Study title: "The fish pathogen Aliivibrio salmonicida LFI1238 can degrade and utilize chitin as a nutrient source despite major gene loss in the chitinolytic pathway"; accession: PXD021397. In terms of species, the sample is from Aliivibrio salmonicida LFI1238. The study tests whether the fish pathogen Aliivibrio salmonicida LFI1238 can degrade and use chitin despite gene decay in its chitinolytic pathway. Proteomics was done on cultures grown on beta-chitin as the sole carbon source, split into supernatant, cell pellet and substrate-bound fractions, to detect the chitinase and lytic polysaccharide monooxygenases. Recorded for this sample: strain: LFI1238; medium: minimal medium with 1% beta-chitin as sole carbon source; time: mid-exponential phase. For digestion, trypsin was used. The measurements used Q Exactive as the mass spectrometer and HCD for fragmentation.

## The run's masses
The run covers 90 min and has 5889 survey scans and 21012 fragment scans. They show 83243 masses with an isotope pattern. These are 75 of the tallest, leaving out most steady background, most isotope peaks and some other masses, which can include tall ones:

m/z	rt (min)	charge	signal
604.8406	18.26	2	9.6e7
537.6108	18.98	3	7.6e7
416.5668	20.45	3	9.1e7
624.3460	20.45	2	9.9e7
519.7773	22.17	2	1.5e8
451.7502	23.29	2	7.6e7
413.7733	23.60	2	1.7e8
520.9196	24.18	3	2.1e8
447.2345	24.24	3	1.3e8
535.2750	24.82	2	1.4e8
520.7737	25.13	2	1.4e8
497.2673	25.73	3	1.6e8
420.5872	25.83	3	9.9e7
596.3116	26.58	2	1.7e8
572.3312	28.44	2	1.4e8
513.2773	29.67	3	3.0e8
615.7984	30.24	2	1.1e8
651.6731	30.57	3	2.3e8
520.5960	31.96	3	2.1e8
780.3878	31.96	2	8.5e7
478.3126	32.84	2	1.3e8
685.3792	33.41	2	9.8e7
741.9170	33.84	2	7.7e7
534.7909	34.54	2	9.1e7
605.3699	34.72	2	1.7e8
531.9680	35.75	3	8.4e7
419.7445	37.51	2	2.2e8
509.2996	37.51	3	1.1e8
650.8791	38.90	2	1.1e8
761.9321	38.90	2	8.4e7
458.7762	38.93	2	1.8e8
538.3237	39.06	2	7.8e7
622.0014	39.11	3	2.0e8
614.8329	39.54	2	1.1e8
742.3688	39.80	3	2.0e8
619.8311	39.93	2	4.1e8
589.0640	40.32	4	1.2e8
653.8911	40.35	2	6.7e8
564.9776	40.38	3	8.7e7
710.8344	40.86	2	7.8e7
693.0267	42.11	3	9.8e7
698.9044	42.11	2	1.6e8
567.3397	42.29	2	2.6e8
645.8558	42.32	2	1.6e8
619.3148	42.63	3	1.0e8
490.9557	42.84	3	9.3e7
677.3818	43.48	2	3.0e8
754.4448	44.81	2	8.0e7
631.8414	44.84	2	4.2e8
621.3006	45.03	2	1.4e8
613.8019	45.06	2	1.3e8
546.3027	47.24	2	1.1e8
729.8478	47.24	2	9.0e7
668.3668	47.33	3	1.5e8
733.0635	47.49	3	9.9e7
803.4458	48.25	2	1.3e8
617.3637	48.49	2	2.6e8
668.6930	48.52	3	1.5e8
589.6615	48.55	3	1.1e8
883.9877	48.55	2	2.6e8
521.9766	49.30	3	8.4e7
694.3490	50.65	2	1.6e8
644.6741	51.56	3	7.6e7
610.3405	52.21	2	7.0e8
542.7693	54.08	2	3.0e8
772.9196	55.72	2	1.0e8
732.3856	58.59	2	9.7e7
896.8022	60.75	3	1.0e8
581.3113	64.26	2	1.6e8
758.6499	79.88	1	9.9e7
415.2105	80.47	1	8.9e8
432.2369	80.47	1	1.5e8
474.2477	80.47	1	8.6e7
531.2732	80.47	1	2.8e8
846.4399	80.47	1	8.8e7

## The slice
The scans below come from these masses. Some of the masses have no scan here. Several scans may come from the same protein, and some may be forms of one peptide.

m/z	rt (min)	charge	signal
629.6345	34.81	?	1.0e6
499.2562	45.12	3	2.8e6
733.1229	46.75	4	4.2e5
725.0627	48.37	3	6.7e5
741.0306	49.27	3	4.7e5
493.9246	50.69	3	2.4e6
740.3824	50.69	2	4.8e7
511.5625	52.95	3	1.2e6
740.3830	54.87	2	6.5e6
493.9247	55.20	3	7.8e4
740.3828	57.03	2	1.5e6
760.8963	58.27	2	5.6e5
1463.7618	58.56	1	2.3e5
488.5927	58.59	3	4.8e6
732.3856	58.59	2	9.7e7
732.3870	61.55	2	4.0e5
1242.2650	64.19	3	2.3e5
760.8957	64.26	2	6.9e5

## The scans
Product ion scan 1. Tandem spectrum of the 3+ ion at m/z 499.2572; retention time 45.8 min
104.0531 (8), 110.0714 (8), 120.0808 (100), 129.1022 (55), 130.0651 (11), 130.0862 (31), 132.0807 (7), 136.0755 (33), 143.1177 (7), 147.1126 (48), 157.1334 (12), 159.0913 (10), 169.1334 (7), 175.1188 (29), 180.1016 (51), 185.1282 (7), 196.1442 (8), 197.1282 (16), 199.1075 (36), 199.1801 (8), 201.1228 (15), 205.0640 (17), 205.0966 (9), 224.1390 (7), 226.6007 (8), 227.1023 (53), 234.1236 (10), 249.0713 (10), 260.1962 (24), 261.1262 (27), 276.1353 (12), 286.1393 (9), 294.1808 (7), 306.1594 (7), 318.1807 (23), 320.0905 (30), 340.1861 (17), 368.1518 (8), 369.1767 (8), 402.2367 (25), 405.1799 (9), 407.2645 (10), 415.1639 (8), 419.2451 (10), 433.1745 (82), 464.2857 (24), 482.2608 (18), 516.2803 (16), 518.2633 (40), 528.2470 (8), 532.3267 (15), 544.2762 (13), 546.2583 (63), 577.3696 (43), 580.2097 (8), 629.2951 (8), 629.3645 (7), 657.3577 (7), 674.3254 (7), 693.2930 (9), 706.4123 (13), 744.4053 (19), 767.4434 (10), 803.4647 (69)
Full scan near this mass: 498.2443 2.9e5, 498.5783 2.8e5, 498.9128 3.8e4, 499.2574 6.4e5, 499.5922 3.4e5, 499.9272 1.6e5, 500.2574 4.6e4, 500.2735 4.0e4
Possible identities:
1. IM[+15.9949]GDLM[+15.9949]PELGFLK (99%)
Matched peaks:
120.0808 → immonium F
433.1745 → b4+
803.4647 → y7+
546.2583 → b5+
129.1022 → y1-H2O+
227.1023 → internal PE
147.1126 → y1+
577.3696 → y5+
518.2633 → a5+
199.1075 → internal PE-CO
130.0862 → y1-NH3+
320.0905 → internal M[+15.9949]GD
261.1262 → b2+
402.2367 → y7++
464.2857 → y4+
260.1962 → y2+
318.1807 → internal LGF
482.2608 → b5-CH4SO+
205.0640 → internal M[+15.9949]G
340.1861 → internal PEL
197.1282 → b2-CH4SO+
706.4123 → y6+
544.2762 → internal PELGF
407.2645 → y3+
405.1799 → a4+
693.2930 → b6+
286.1393 → internal GDL
205.0966 → internal GF
629.2951 → b6-CH4SO+
415.1639 → b4-H2O+
369.1767 → b4-CH4SO+
104.0531 → immonium M
528.2470 → b5-H2O+
657.3577 → internal PELGFL

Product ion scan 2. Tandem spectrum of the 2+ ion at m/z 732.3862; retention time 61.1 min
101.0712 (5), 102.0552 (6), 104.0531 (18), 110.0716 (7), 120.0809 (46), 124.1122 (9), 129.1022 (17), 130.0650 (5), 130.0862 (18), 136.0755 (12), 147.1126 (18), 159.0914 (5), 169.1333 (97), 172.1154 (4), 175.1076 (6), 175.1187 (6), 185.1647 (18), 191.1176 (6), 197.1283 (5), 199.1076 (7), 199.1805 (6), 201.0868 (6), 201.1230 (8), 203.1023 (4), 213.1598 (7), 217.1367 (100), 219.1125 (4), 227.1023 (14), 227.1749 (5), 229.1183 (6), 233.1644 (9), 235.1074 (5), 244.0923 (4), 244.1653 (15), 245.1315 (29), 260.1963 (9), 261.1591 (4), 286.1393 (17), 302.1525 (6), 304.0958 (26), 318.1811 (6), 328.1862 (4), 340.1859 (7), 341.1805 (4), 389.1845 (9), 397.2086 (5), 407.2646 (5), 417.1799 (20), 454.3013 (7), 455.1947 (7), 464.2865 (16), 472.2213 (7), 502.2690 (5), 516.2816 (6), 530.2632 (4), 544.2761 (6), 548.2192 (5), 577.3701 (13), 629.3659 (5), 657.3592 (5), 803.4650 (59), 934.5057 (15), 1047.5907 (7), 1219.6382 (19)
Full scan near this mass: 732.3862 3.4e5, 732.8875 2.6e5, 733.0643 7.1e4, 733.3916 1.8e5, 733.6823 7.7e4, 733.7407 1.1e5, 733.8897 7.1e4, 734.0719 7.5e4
Against scan 1, this peptide measures about 31.99 Da lighter. The peaks in common include scan 1's y1+, y2+, y3+, y4+, y5+ and y7+.
Possible identities:
1. IMGDLMPELGFLK (99%)
Matched peaks:
217.1367 → a2+
803.4650 → y7+
120.0809 → immonium F
245.1315 → b2+
304.0958 → internal MGD
417.1799 → b4+
1219.6382 → y11+
104.0531 → immonium M
147.1126 → y1+
130.0862 → y1-NH3+
129.1022 → y1-H2O+
286.1393 → internal GDL
464.2865 → y4+
934.5057 → y8+
227.1023 → internal PE
577.3701 → y5+
389.1845 → a4+
260.1963 → y2+
233.1644 → internal FL-CO
201.1230 → internal DL-CO
1047.5907 → y9+
340.1859 → internal PEL
199.1076 → internal PE-CO
102.0552 → immonium E
544.2761 → internal PELGF
318.1811 → internal LGF
229.1183 → internal DL
302.1525 → b3+
407.2646 → y3+
657.3592 → internal PELGFL
397.2086 → internal PELG
502.2690 → a5+
261.1591 → internal FL
530.2632 → b5+

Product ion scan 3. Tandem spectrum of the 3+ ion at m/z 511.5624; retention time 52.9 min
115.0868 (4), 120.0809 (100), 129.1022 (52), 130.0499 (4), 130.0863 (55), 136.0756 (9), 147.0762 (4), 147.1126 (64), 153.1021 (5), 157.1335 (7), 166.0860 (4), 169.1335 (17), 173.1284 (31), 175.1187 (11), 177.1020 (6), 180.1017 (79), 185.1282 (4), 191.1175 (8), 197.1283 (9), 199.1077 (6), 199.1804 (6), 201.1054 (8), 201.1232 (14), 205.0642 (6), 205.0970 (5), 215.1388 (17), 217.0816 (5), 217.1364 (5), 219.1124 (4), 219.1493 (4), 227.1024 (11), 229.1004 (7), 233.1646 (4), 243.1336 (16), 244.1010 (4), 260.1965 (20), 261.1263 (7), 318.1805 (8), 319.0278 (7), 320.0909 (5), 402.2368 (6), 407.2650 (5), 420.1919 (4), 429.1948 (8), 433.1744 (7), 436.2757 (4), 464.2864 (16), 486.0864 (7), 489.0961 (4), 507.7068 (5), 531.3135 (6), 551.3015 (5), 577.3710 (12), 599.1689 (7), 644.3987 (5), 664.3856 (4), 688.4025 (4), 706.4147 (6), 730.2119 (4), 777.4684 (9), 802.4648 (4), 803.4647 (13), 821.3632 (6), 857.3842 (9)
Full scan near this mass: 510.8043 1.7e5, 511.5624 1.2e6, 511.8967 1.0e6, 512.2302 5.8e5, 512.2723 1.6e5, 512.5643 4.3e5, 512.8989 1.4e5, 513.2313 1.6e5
Against scan 1, this peptide measures about 36.92 Da heavier. The peaks in common include scan 1's y1+, y2+, y3+, y4+, y5+, y6+, y7+ and y7++. Shifted by that mass: scan 1's b6+ to 730.2119.
Possible identities:
1. IM[+15.9949]GDLMPELGFLK + an iron(III) ion in place of three protons (+52.911 Da) (site open) (90%)
Matched peaks:
120.0809 → immonium F
147.1126 → y1+
130.0863 → y1-NH3+
129.1022 → y1-H2O+
260.1965 → y2+
215.1388 → internal EL-CO
464.2864 → y4+
243.1336 → internal EL
803.4647 → y7+
577.3710 → y5+
227.1024 → internal PE
197.1283 → b2-CH4SO+
318.1805 → internal LGF
201.1054 → internal MP-CO
229.1004 → internal MP
261.1263 → b2+
599.1689 → b5+
486.0864 → b4+
177.1020 → internal GF-CO
402.2368 → y7++
199.1077 → internal PE-CO
205.0642 → internal M[+15.9949]G
706.4147 → y6+
205.0970 → internal GF
407.2650 → y3+
730.2119 → b6+
688.4025 → y6-H2O+

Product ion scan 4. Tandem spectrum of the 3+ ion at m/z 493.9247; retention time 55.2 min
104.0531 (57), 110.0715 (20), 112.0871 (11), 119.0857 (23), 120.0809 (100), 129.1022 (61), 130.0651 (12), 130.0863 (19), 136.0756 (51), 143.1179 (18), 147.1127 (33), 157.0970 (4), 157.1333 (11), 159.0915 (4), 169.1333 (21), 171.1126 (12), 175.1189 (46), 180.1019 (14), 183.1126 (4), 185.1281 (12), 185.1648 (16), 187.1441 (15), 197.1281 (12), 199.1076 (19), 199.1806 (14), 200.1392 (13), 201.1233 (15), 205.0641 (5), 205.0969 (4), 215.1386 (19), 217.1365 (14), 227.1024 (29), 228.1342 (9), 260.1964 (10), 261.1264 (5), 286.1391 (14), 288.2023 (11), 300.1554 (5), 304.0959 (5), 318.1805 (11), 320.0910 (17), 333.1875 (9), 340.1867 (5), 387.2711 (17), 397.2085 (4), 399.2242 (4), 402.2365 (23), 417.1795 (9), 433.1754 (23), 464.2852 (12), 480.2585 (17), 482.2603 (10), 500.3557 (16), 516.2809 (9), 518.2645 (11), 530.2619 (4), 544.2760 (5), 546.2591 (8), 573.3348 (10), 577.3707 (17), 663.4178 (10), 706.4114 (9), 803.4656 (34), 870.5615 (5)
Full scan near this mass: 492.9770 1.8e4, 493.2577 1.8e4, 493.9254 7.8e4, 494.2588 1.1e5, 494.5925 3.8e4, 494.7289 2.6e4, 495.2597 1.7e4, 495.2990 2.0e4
Against scan 1, this peptide measures about 16.00 Da lighter. Recurring here: that scan's b5+, y1+, y2+, y4+, y5+, y6+, y7+ and y7++.
Possible identities:
1. IM[+15.9949]GDLMPELGFLK (98%)
Matched peaks:
120.0809 → immonium F
129.1022 → y1-H2O+
104.0531 → immonium M
803.4656 → y7+
147.1127 → y1+
433.1754 → b4+
402.2365 → y7++
130.0863 → y1-NH3+
320.0910 → internal M[+15.9949]GD
577.3707 → y5+
286.1391 → internal GDL
464.2852 → y4+
197.1281 → b2-CH4SO+
518.2645 → a5+
318.1805 → internal LGF
260.1964 → y2+
482.2603 → b5-CH4SO+
417.1795 → internal GDLM
706.4114 → y6+
546.2591 → b5+
261.1264 → b2+
300.1554 → internal ELG
340.1867 → internal PEL
544.2760 → internal PELGF
397.2085 → internal PELG

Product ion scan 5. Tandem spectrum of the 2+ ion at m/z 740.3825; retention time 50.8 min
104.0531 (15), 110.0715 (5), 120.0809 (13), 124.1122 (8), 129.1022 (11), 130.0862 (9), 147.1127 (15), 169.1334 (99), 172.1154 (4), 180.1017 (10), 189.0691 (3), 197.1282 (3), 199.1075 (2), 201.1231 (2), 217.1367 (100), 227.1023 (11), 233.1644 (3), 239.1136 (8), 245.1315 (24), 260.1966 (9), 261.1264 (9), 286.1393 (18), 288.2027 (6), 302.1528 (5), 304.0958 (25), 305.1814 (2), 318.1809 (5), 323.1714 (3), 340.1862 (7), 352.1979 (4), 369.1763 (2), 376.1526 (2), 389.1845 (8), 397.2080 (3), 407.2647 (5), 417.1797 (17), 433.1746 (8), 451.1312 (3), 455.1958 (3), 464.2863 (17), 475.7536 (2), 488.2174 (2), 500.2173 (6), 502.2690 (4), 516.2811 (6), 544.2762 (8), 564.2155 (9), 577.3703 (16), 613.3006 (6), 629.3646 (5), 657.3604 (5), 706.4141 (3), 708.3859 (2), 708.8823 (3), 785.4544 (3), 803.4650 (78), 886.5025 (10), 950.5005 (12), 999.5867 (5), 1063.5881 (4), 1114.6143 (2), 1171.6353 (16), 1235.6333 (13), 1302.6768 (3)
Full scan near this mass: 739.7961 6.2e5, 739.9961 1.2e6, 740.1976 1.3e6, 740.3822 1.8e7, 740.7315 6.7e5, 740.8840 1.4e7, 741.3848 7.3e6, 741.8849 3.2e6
Same neutral mass as scan 4, in a different charge state, but 4 min earlier. A modification may sit on another residue here, which would move the fragments between the two sites. Shared peaks include scan 4's y1+, y2+, y4+, y5+, y6+ and y7+.
Possible identities:
1. IMGDLM[+15.9949]PELGFLK (99%)
Matched peaks:
217.1367 → a2+
803.4650 → y7+
304.0958 → internal MGD
245.1315 → b2+
286.1393 → internal GDL
464.2863 → y4+
417.1797 → b4+
577.3703 → y5+
1171.6353 → y11-CH4SO+
147.1127 → y1+
104.0531 → immonium M
120.0809 → immonium F
1235.6333 → y11+
950.5005 → y8+
129.1022 → y1-H2O+
227.1023 → internal PE
886.5025 → y8-CH4SO+
260.1966 → y2+
261.1264 → internal LM[+15.9949]
130.0862 → y1-NH3+
389.1845 → a4+
433.1746 → internal GDLM[+15.9949]
544.2762 → internal PELGF
340.1862 → internal PEL
613.3006 → b6-CH4SO+
999.5867 → y9-CH4SO+
657.3604 → internal PELGFL
407.2647 → y3+
302.1528 → b3+
318.1809 → internal LGF
1063.5881 → y9+
189.0691 → internal MG
397.2080 → internal PELG
706.4141 → y6+
785.4544 → y7-H2O+
1302.6768 → y12-CH4SO+
708.8823 → prec-CH4SO++ 13C
199.1075 → internal PE-CO
1114.6143 → y10-CH4SO+
475.7536 → y8++
376.1526 → internal DLM[+15.9949]
708.3859 → prec-CH4SO++

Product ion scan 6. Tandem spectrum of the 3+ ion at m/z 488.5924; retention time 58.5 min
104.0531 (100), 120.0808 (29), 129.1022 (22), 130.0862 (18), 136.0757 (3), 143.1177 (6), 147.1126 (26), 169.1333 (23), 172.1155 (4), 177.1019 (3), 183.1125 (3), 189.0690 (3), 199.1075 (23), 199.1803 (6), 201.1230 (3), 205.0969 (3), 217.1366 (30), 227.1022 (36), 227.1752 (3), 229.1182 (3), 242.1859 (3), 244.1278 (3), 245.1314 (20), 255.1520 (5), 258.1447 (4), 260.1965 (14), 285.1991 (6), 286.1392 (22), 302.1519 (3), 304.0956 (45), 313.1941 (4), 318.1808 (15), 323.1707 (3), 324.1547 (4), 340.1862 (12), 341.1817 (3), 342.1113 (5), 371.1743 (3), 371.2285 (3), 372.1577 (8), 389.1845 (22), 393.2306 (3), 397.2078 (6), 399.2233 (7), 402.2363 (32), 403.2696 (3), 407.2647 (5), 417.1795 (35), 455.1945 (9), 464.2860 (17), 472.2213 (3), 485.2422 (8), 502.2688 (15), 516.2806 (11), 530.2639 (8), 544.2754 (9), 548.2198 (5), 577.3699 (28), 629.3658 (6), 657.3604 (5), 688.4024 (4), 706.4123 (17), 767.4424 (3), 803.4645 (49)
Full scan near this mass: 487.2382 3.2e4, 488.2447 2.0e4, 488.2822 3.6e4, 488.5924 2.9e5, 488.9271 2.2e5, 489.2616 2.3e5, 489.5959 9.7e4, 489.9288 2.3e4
Same neutral mass as scan 2, in a different charge state, but 3 min earlier. The peaks in common include that scan's b4+, b5+, y1+, y2+, y3+, y4+, y5+ and y7+.
Possible identities:
1. IMGDLMPELGFLK (99%)
Matched peaks:
104.0531 → immonium M
803.4645 → y7+
304.0956 → internal MGD
227.1022 → internal PE
417.1795 → b4+
402.2363 → y7++
217.1366 → a2+
120.0808 → immonium F
577.3699 → y5+
147.1126 → y1+
199.1075 → internal PE-CO
389.1845 → a4+
286.1392 → internal GDL
129.1022 → y1-H2O+
245.1314 → b2+
130.0862 → y1-NH3+
464.2860 → y4+
706.4123 → y6+
502.2688 → a5+
318.1808 → internal LGF
260.1965 → y2+
340.1862 → internal PEL
544.2754 → internal PELGF
530.2639 → b5+
397.2078 → internal PELG
407.2647 → y3+
657.3604 → internal PELGFL
688.4024 → y6-H2O+
177.1019 → internal GF-CO
189.0690 → internal MG
205.0969 → internal GF
393.2306 → y7-H2O++
201.1230 → internal DL-CO
229.1182 → internal DL
302.1519 → b3+
242.1859 → y2-H2O+

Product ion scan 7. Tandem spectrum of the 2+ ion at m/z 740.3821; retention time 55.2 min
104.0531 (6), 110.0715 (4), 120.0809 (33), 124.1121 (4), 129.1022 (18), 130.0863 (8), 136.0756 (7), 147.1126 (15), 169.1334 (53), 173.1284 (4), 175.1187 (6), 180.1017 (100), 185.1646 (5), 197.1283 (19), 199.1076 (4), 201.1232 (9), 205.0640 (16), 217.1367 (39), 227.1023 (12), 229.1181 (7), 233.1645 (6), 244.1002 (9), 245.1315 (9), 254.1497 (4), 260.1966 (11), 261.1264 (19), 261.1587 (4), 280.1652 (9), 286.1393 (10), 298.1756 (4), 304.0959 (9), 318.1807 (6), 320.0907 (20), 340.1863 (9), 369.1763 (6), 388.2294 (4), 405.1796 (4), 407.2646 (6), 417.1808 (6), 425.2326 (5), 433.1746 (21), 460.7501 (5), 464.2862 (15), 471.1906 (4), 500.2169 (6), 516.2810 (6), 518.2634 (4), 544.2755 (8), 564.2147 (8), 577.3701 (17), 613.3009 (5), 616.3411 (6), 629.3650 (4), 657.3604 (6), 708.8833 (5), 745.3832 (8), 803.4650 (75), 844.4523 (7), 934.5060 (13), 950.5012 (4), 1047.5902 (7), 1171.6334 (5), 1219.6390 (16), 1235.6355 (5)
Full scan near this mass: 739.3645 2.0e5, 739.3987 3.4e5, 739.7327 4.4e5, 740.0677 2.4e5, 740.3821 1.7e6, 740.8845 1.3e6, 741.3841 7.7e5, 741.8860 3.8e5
Same precursor as scan 5, but 4 min later. A modification may sit on another residue here, which would move the fragments between the two sites. The peaks in common include that scan's y1+, y2+, y3+, y4+, y5+ and y7+.
Possible identities:
1. IM[+15.9949]GDLMPELGFLK (99%)
Matched peaks:
803.4650 → y7+
120.0809 → immonium F
433.1746 → b4+
320.0907 → internal M[+15.9949]GD
261.1264 → b2+
197.1283 → b2-CH4SO+
129.1022 → y1-H2O+
577.3701 → y5+
1219.6390 → y11+
464.2862 → y4+
147.1126 → y1+
934.5060 → y8+
260.1966 → y2+
286.1393 → internal GDL
340.1863 → internal PEL
130.0863 → y1-NH3+
544.2755 → internal PELGF
1047.5902 → y9+
369.1763 → b4-CH4SO+
104.0531 → immonium M
417.1808 → internal GDLM
318.1807 → internal LGF
657.3604 → internal PELGFL
407.2646 → y3+
613.3009 → b6-CH4SO+
254.1497 → b3-CH4SO+
405.1796 → a4+
Apparently also in the isolation window: IFTEEGVSIPVTVVEVEVNR (3+, m/z 739.40): y1+ 175.1187, b2+ 261.1587, y3+ 388.2294, y5+ 616.3411, y6+ 745.3832, y7+ 844.4523

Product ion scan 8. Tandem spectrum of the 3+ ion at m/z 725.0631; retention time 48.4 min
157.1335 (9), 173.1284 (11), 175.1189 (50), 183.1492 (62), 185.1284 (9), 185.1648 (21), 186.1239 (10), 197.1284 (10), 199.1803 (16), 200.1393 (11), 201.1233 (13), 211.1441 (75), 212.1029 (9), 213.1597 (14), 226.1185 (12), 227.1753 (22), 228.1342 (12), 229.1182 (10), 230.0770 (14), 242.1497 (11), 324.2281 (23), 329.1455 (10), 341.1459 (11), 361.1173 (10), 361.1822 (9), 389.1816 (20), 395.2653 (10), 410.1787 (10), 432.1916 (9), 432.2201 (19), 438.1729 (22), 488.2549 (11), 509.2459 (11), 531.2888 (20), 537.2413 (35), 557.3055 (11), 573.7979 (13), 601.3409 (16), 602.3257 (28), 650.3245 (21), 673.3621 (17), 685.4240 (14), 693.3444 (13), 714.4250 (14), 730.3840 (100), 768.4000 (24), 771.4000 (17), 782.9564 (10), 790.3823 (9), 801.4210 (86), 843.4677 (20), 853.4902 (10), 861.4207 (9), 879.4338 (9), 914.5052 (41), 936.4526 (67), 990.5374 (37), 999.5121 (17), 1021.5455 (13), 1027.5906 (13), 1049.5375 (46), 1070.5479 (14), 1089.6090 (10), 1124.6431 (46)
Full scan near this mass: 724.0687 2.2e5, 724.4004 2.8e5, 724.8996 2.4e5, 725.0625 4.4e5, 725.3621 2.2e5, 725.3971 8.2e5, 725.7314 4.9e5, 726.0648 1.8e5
Possible identities:
1. DANHVLGTAGIPLIAGAAVAADR (99%)
Matched peaks:
730.3840 → y8+
801.4210 → y9+
211.1441 → internal IP
936.4526 → b10+
183.1492 → internal IP-CO
175.1189 → y1+
1124.6431 → y12+
1049.5375 → b11+
914.5052 → y10+
537.2413 → b5+
602.3257 → y6+
324.2281 → internal IPL
438.1729 → b4+
227.1753 → internal LI
185.1648 → internal VL-CO
650.3245 → b6+
531.2888 → y5+
432.2201 → y4+
673.3621 → y7+
199.1803 → internal LI-CO
213.1597 → internal VL
573.7979 → b12++
1027.5906 → y11+
1021.5455 → a11+
242.1497 → internal AGI
509.2459 → a5+
395.2653 → internal PLIA
410.1787 → a4+
185.1284 → internal IA
790.3823 → b8-H2O+
361.1822 → y3+
157.1335 → internal IA-CO
879.4338 → b9+
861.4207 → b9-H2O+

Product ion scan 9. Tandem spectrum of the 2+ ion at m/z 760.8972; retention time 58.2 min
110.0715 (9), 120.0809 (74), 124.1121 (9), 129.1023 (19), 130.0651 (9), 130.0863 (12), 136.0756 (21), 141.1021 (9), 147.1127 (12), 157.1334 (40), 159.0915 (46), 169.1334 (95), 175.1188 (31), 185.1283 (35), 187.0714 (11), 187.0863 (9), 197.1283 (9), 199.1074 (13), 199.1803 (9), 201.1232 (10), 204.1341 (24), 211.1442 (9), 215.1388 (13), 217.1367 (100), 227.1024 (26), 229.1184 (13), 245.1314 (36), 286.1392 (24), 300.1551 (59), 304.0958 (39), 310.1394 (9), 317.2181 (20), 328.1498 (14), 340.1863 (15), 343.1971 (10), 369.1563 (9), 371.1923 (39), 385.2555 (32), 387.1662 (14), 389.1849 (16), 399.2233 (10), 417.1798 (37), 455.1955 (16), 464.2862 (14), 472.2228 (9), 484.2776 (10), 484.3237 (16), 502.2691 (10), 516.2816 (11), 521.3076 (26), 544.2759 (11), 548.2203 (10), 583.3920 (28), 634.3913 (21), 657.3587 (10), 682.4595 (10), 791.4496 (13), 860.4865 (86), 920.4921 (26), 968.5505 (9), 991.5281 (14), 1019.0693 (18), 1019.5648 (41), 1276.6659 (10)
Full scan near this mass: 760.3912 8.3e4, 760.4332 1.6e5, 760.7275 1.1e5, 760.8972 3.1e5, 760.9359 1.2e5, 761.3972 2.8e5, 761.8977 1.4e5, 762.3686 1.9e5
Possible identities: unidentified

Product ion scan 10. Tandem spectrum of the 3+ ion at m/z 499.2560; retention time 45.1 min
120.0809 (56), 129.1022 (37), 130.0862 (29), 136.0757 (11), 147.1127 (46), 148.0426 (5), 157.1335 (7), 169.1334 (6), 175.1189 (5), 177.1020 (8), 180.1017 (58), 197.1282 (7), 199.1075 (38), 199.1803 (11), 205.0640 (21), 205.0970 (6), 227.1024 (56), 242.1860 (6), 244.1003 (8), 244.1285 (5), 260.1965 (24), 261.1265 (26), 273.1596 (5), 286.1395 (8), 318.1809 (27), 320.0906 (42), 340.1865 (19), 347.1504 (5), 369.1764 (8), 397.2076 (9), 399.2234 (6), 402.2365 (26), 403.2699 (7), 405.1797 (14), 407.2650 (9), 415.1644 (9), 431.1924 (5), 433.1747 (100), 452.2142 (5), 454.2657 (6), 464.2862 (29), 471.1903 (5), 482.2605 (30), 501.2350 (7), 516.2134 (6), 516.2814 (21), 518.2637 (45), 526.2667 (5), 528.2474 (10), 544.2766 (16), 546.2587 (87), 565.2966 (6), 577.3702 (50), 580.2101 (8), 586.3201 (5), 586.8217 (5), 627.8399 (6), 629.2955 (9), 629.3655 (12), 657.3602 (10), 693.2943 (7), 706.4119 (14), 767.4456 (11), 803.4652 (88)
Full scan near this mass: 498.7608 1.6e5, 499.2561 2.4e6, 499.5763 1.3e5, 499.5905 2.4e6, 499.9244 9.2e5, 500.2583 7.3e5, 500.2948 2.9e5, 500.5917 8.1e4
Same precursor as scan 1. Shared peaks include that scan's y1+, y2+, y3+, y4+, y5+, y6+, y7+ and y7++.
Possible identities:
1. IM[+15.9949]GDLM[+15.9949]PELGFLK (99%)
Matched peaks:
433.1747 → b4+
803.4652 → y7+
546.2587 → b5+
120.0809 → immonium F
227.1024 → internal PE
577.3702 → y5+
147.1127 → y1+
518.2637 → a5+
320.0906 → internal M[+15.9949]GD
199.1075 → internal PE-CO
129.1022 → y1-H2O+
482.2605 → b5-CH4SO+
464.2862 → y4+
130.0862 → y1-NH3+
318.1809 → internal LGF
261.1265 → b2+
402.2365 → y7++
260.1965 → y2+
205.0640 → internal M[+15.9949]G
340.1865 → internal PEL
544.2766 → internal PELGF
706.4119 → y6+
405.1797 → a4+
528.2474 → b5-H2O+
657.3602 → internal PELGFL
407.2650 → y3+
415.1644 → b4-H2O+
397.2076 → internal PELG
629.2955 → b6-CH4SO+
286.1395 → internal GDL
369.1764 → b4-CH4SO+
177.1020 → internal GF-CO
693.2943 → b6+
197.1282 → b2-CH4SO+
242.1860 → y2-H2O+
205.0970 → internal GF

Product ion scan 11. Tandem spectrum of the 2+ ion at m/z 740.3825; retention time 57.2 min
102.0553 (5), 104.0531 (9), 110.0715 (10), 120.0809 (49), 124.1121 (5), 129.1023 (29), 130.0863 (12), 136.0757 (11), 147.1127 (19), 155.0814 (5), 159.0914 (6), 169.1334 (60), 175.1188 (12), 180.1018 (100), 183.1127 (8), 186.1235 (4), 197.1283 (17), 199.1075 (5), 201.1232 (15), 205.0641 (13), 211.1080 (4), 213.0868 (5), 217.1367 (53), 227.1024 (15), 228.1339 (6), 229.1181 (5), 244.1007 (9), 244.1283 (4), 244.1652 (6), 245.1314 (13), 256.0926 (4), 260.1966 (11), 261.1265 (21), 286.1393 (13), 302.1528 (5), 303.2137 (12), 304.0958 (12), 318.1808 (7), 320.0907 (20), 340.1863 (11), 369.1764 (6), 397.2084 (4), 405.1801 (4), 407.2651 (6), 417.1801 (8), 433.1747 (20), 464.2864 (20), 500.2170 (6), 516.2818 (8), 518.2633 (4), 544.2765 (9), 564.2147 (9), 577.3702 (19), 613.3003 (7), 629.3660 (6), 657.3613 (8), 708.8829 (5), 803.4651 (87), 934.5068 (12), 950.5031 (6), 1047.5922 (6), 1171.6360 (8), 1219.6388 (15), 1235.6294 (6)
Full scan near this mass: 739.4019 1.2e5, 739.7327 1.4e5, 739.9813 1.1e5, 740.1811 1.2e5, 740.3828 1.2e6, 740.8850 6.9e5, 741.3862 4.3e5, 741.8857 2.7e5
The same precursor as scan 5, but 6 min later. A modification may sit on another residue here, which would move the fragments between the two sites. Shared peaks include that scan's y1+, y2+, y3+, y4+, y5+ and y7+.
Possible identities:
1. IM[+15.9949]GDLMPELGFLK (98%)
Matched peaks:
803.4651 → y7+
120.0809 → immonium F
129.1023 → y1-H2O+
261.1265 → b2+
433.1747 → b4+
464.2864 → y4+
320.0907 → internal M[+15.9949]GD
147.1127 → y1+
577.3702 → y5+
197.1283 → b2-CH4SO+
1219.6388 → y11+
286.1393 → internal GDL
130.0863 → y1-NH3+
934.5068 → y8+
260.1966 → y2+
340.1863 → internal PEL
544.2765 → internal PELGF
104.0531 → immonium M
417.1801 → internal GDLM
657.3613 → internal PELGFL
613.3003 → b6-CH4SO+
318.1808 → internal LGF
1047.5922 → y9+
407.2651 → y3+
369.1764 → b4-CH4SO+
102.0553 → immonium E
405.1801 → a4+
397.2084 → internal PELG

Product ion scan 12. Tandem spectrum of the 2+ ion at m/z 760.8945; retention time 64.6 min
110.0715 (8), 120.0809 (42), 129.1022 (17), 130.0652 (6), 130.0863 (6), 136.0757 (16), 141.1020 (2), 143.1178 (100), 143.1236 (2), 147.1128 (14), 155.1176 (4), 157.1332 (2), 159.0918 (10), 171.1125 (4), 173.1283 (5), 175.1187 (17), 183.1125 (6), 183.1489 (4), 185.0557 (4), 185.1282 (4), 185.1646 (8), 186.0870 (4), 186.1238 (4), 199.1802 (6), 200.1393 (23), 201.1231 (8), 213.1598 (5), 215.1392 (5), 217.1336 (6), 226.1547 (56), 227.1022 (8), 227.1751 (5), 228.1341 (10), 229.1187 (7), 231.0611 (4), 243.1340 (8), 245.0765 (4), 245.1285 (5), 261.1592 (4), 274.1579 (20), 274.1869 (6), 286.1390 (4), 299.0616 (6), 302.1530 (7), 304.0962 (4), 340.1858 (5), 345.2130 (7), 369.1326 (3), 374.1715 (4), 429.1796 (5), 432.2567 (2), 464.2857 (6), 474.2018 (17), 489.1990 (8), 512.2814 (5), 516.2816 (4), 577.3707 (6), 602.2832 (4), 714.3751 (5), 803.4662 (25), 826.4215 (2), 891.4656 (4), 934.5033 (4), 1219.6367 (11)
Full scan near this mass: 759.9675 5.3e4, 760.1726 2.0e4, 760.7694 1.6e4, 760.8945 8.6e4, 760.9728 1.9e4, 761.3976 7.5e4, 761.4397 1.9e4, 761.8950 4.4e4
Compared with scan 2, this peptide measures about 57.02 Da heavier. Shared peaks include scan 2's y1+, y4+, y5+, y7+, y8+ and y11+. Moved by the same mass: scan 2's b2+ to 302.1530, b4+ to 474.2018.
Possible identities:
1. [+57.0215]-IMGDLMPELGFLK (75%)
Matched peaks:
143.1178 → a1+
120.0809 → immonium F
803.4662 → y7+
274.1579 → a2+
474.2018 → b4+
129.1022 → y1-H2O+
147.1128 → y1+
1219.6367 → y11+
201.1231 → internal DL-CO
227.1022 → internal PE
243.1340 → internal EL
229.1187 → internal DL
302.1530 → b2+
130.0863 → y1-NH3+
464.2857 → y4+
577.3707 → y5+
340.1858 → internal PEL
215.1392 → internal EL-CO
171.1125 → b1+
261.1592 → internal FL
286.1390 → internal GDL
934.5033 → y8+
304.0962 → internal MGD

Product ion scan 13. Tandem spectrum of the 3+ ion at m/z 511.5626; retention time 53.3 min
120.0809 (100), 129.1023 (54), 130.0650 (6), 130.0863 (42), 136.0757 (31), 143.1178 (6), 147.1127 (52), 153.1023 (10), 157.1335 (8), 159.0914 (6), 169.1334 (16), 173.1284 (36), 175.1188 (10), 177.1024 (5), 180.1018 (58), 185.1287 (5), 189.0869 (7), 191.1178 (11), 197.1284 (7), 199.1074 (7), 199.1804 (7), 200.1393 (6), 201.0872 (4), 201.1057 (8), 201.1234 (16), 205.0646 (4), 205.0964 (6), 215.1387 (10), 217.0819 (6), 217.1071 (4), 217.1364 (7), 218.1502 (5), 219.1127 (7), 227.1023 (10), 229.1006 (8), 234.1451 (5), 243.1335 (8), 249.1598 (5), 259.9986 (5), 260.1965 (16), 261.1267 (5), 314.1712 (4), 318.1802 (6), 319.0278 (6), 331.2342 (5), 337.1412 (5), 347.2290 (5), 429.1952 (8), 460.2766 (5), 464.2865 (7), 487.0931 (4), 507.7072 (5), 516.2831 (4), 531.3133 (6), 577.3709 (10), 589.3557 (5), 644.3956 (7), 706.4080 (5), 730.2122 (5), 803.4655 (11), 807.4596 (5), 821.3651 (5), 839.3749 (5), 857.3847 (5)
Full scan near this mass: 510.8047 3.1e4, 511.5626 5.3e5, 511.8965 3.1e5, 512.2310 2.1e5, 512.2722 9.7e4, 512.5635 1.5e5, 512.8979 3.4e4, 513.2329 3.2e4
The same precursor as scan 3 and at about the same time. The peaks in common include scan 3's b2+, b6+, y1+, y2+, y4+, y5+, y6+ and y7+.
Possible identities:
1. IM[+15.9949]GDLMPELGFLK + an iron(III) ion in place of three protons (+52.911 Da) (site open) (75%)
2. IMGDLM[+15.9949]PELGFLK with an iron(III) ion in place of three protons (+52.911 Da) (unlocalised) (15%)
Positional isomers that this scan does not fully resolve.
Matched peaks (best match):
120.0809 → immonium F
129.1023 → y1-H2O+
147.1127 → y1+
130.0863 → y1-NH3+
260.1965 → y2+
803.4655 → y7+
577.3709 → y5+
197.1284 → b2-CH4SO+
464.2865 → y4+
318.1802 → internal LGF
261.1267 → b2+
730.2122 → b6+
706.4080 → y6+

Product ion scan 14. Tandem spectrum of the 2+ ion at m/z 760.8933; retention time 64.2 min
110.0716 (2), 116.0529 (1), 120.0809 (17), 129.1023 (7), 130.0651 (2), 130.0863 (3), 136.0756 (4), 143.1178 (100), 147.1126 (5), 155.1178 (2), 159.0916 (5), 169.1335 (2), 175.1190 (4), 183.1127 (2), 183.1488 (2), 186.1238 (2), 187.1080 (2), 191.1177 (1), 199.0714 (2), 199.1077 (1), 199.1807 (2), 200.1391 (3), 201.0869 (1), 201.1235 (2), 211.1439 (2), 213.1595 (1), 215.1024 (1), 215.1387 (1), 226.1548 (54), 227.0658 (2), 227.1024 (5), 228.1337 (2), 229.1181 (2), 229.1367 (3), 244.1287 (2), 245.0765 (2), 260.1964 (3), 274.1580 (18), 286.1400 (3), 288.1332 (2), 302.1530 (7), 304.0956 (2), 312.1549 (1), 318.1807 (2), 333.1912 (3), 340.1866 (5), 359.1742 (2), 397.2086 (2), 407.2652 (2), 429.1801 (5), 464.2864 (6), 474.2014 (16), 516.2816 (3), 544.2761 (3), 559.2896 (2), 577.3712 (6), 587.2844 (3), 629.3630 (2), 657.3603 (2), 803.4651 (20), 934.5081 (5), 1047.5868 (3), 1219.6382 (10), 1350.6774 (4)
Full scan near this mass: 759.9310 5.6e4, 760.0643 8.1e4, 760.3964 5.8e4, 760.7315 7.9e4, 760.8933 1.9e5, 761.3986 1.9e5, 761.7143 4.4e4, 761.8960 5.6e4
Relative to scan 2, this peptide measures about 57.01 Da heavier. Shared peaks include scan 2's y2+, y3+, y4+, y5+, y7+, y8+, y9+ and y11+. Moved by the same mass: that scan's b2+ to 302.1530, b3+ to 359.1742, b4+ to 474.2014, b5+ to 587.2844.
Possible identities:
1. [+57.0215]-IMGDLMPELGFLK (90%)
Matched peaks:
143.1178 → a1+
803.4651 → y7+
274.1580 → a2+
120.0809 → immonium F
474.2014 → b4+
1219.6382 → y11+
129.1023 → y1-H2O+
302.1530 → b2+
464.2864 → y4+
577.3712 → y5+
227.1024 → internal PE
147.1126 → y1+
340.1866 → internal PEL
934.5081 → y8+
1350.6774 → y12+
260.1964 → y2+
130.0863 → y1-NH3+
544.2761 → internal PELGF
587.2844 → b5+
286.1400 → internal GDL
1047.5868 → y9+
559.2896 → a5+
318.1807 → internal LGF
359.1742 → b3+
397.2086 → internal PELG
304.0956 → internal MGD
201.1235 → internal DL-CO
657.3603 → internal PELGFL
407.2652 → y3+
229.1181 → internal DL
199.1077 → internal PE-CO

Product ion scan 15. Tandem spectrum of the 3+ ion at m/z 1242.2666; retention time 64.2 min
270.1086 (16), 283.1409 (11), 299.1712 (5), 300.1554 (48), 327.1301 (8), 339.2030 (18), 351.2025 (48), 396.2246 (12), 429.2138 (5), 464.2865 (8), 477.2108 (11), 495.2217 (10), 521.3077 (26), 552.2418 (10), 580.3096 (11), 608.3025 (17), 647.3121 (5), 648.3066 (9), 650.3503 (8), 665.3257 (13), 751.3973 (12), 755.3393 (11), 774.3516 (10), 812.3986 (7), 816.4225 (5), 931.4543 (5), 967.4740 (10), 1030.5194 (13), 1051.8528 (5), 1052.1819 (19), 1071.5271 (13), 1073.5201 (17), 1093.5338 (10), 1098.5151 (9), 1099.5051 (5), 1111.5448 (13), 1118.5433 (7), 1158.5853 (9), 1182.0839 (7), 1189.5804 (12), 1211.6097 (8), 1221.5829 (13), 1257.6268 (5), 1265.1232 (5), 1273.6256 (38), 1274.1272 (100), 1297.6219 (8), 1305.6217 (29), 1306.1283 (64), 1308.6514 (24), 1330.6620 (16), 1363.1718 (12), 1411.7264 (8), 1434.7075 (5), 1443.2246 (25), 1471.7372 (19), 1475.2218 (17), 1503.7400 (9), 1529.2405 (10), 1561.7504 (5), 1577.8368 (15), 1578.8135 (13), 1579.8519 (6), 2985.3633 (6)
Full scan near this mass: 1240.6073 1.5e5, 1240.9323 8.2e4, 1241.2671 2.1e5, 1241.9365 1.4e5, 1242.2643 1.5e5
Possible identities: no peptide assigned

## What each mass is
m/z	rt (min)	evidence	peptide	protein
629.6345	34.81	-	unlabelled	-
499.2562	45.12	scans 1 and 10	IM[+15.9949]GDLM[+15.9949]PELGFLK	Exported protein (B6EIK7)
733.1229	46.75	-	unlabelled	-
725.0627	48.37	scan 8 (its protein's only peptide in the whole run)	DANHVLGTAGIPLIAGAAVAADR	mltA (rests on one peptide)
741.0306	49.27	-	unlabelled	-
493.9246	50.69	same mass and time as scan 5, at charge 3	IMGDLM[+15.9949]PELGFLK	Exported protein (B6EIK7)
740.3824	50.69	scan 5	IMGDLM[+15.9949]PELGFLK	Exported protein (B6EIK7)
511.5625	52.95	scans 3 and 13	IM[+15.9949]GDLMPELGFLK with an iron(III) ion in place of three protons (+52.911 Da); the site is not settled	Exported protein (B6EIK7)
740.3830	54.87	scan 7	IM[+15.9949]GDLMPELGFLK	Exported protein (B6EIK7)
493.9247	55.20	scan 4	IM[+15.9949]GDLMPELGFLK	Exported protein (B6EIK7)
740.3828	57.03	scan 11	IM[+15.9949]GDLMPELGFLK	Exported protein (B6EIK7)
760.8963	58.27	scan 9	unlabelled	-
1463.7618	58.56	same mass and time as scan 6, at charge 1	IMGDLMPELGFLK	Exported protein (B6EIK7)
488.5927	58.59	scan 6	IMGDLMPELGFLK	Exported protein (B6EIK7)
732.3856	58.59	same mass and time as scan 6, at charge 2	IMGDLMPELGFLK	Exported protein (B6EIK7)
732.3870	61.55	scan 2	IMGDLMPELGFLK	Exported protein (B6EIK7)
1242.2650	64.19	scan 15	unlabelled	-
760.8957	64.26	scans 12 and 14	[+57.0215]-IMGDLMPELGFLK	Exported protein (B6EIK7)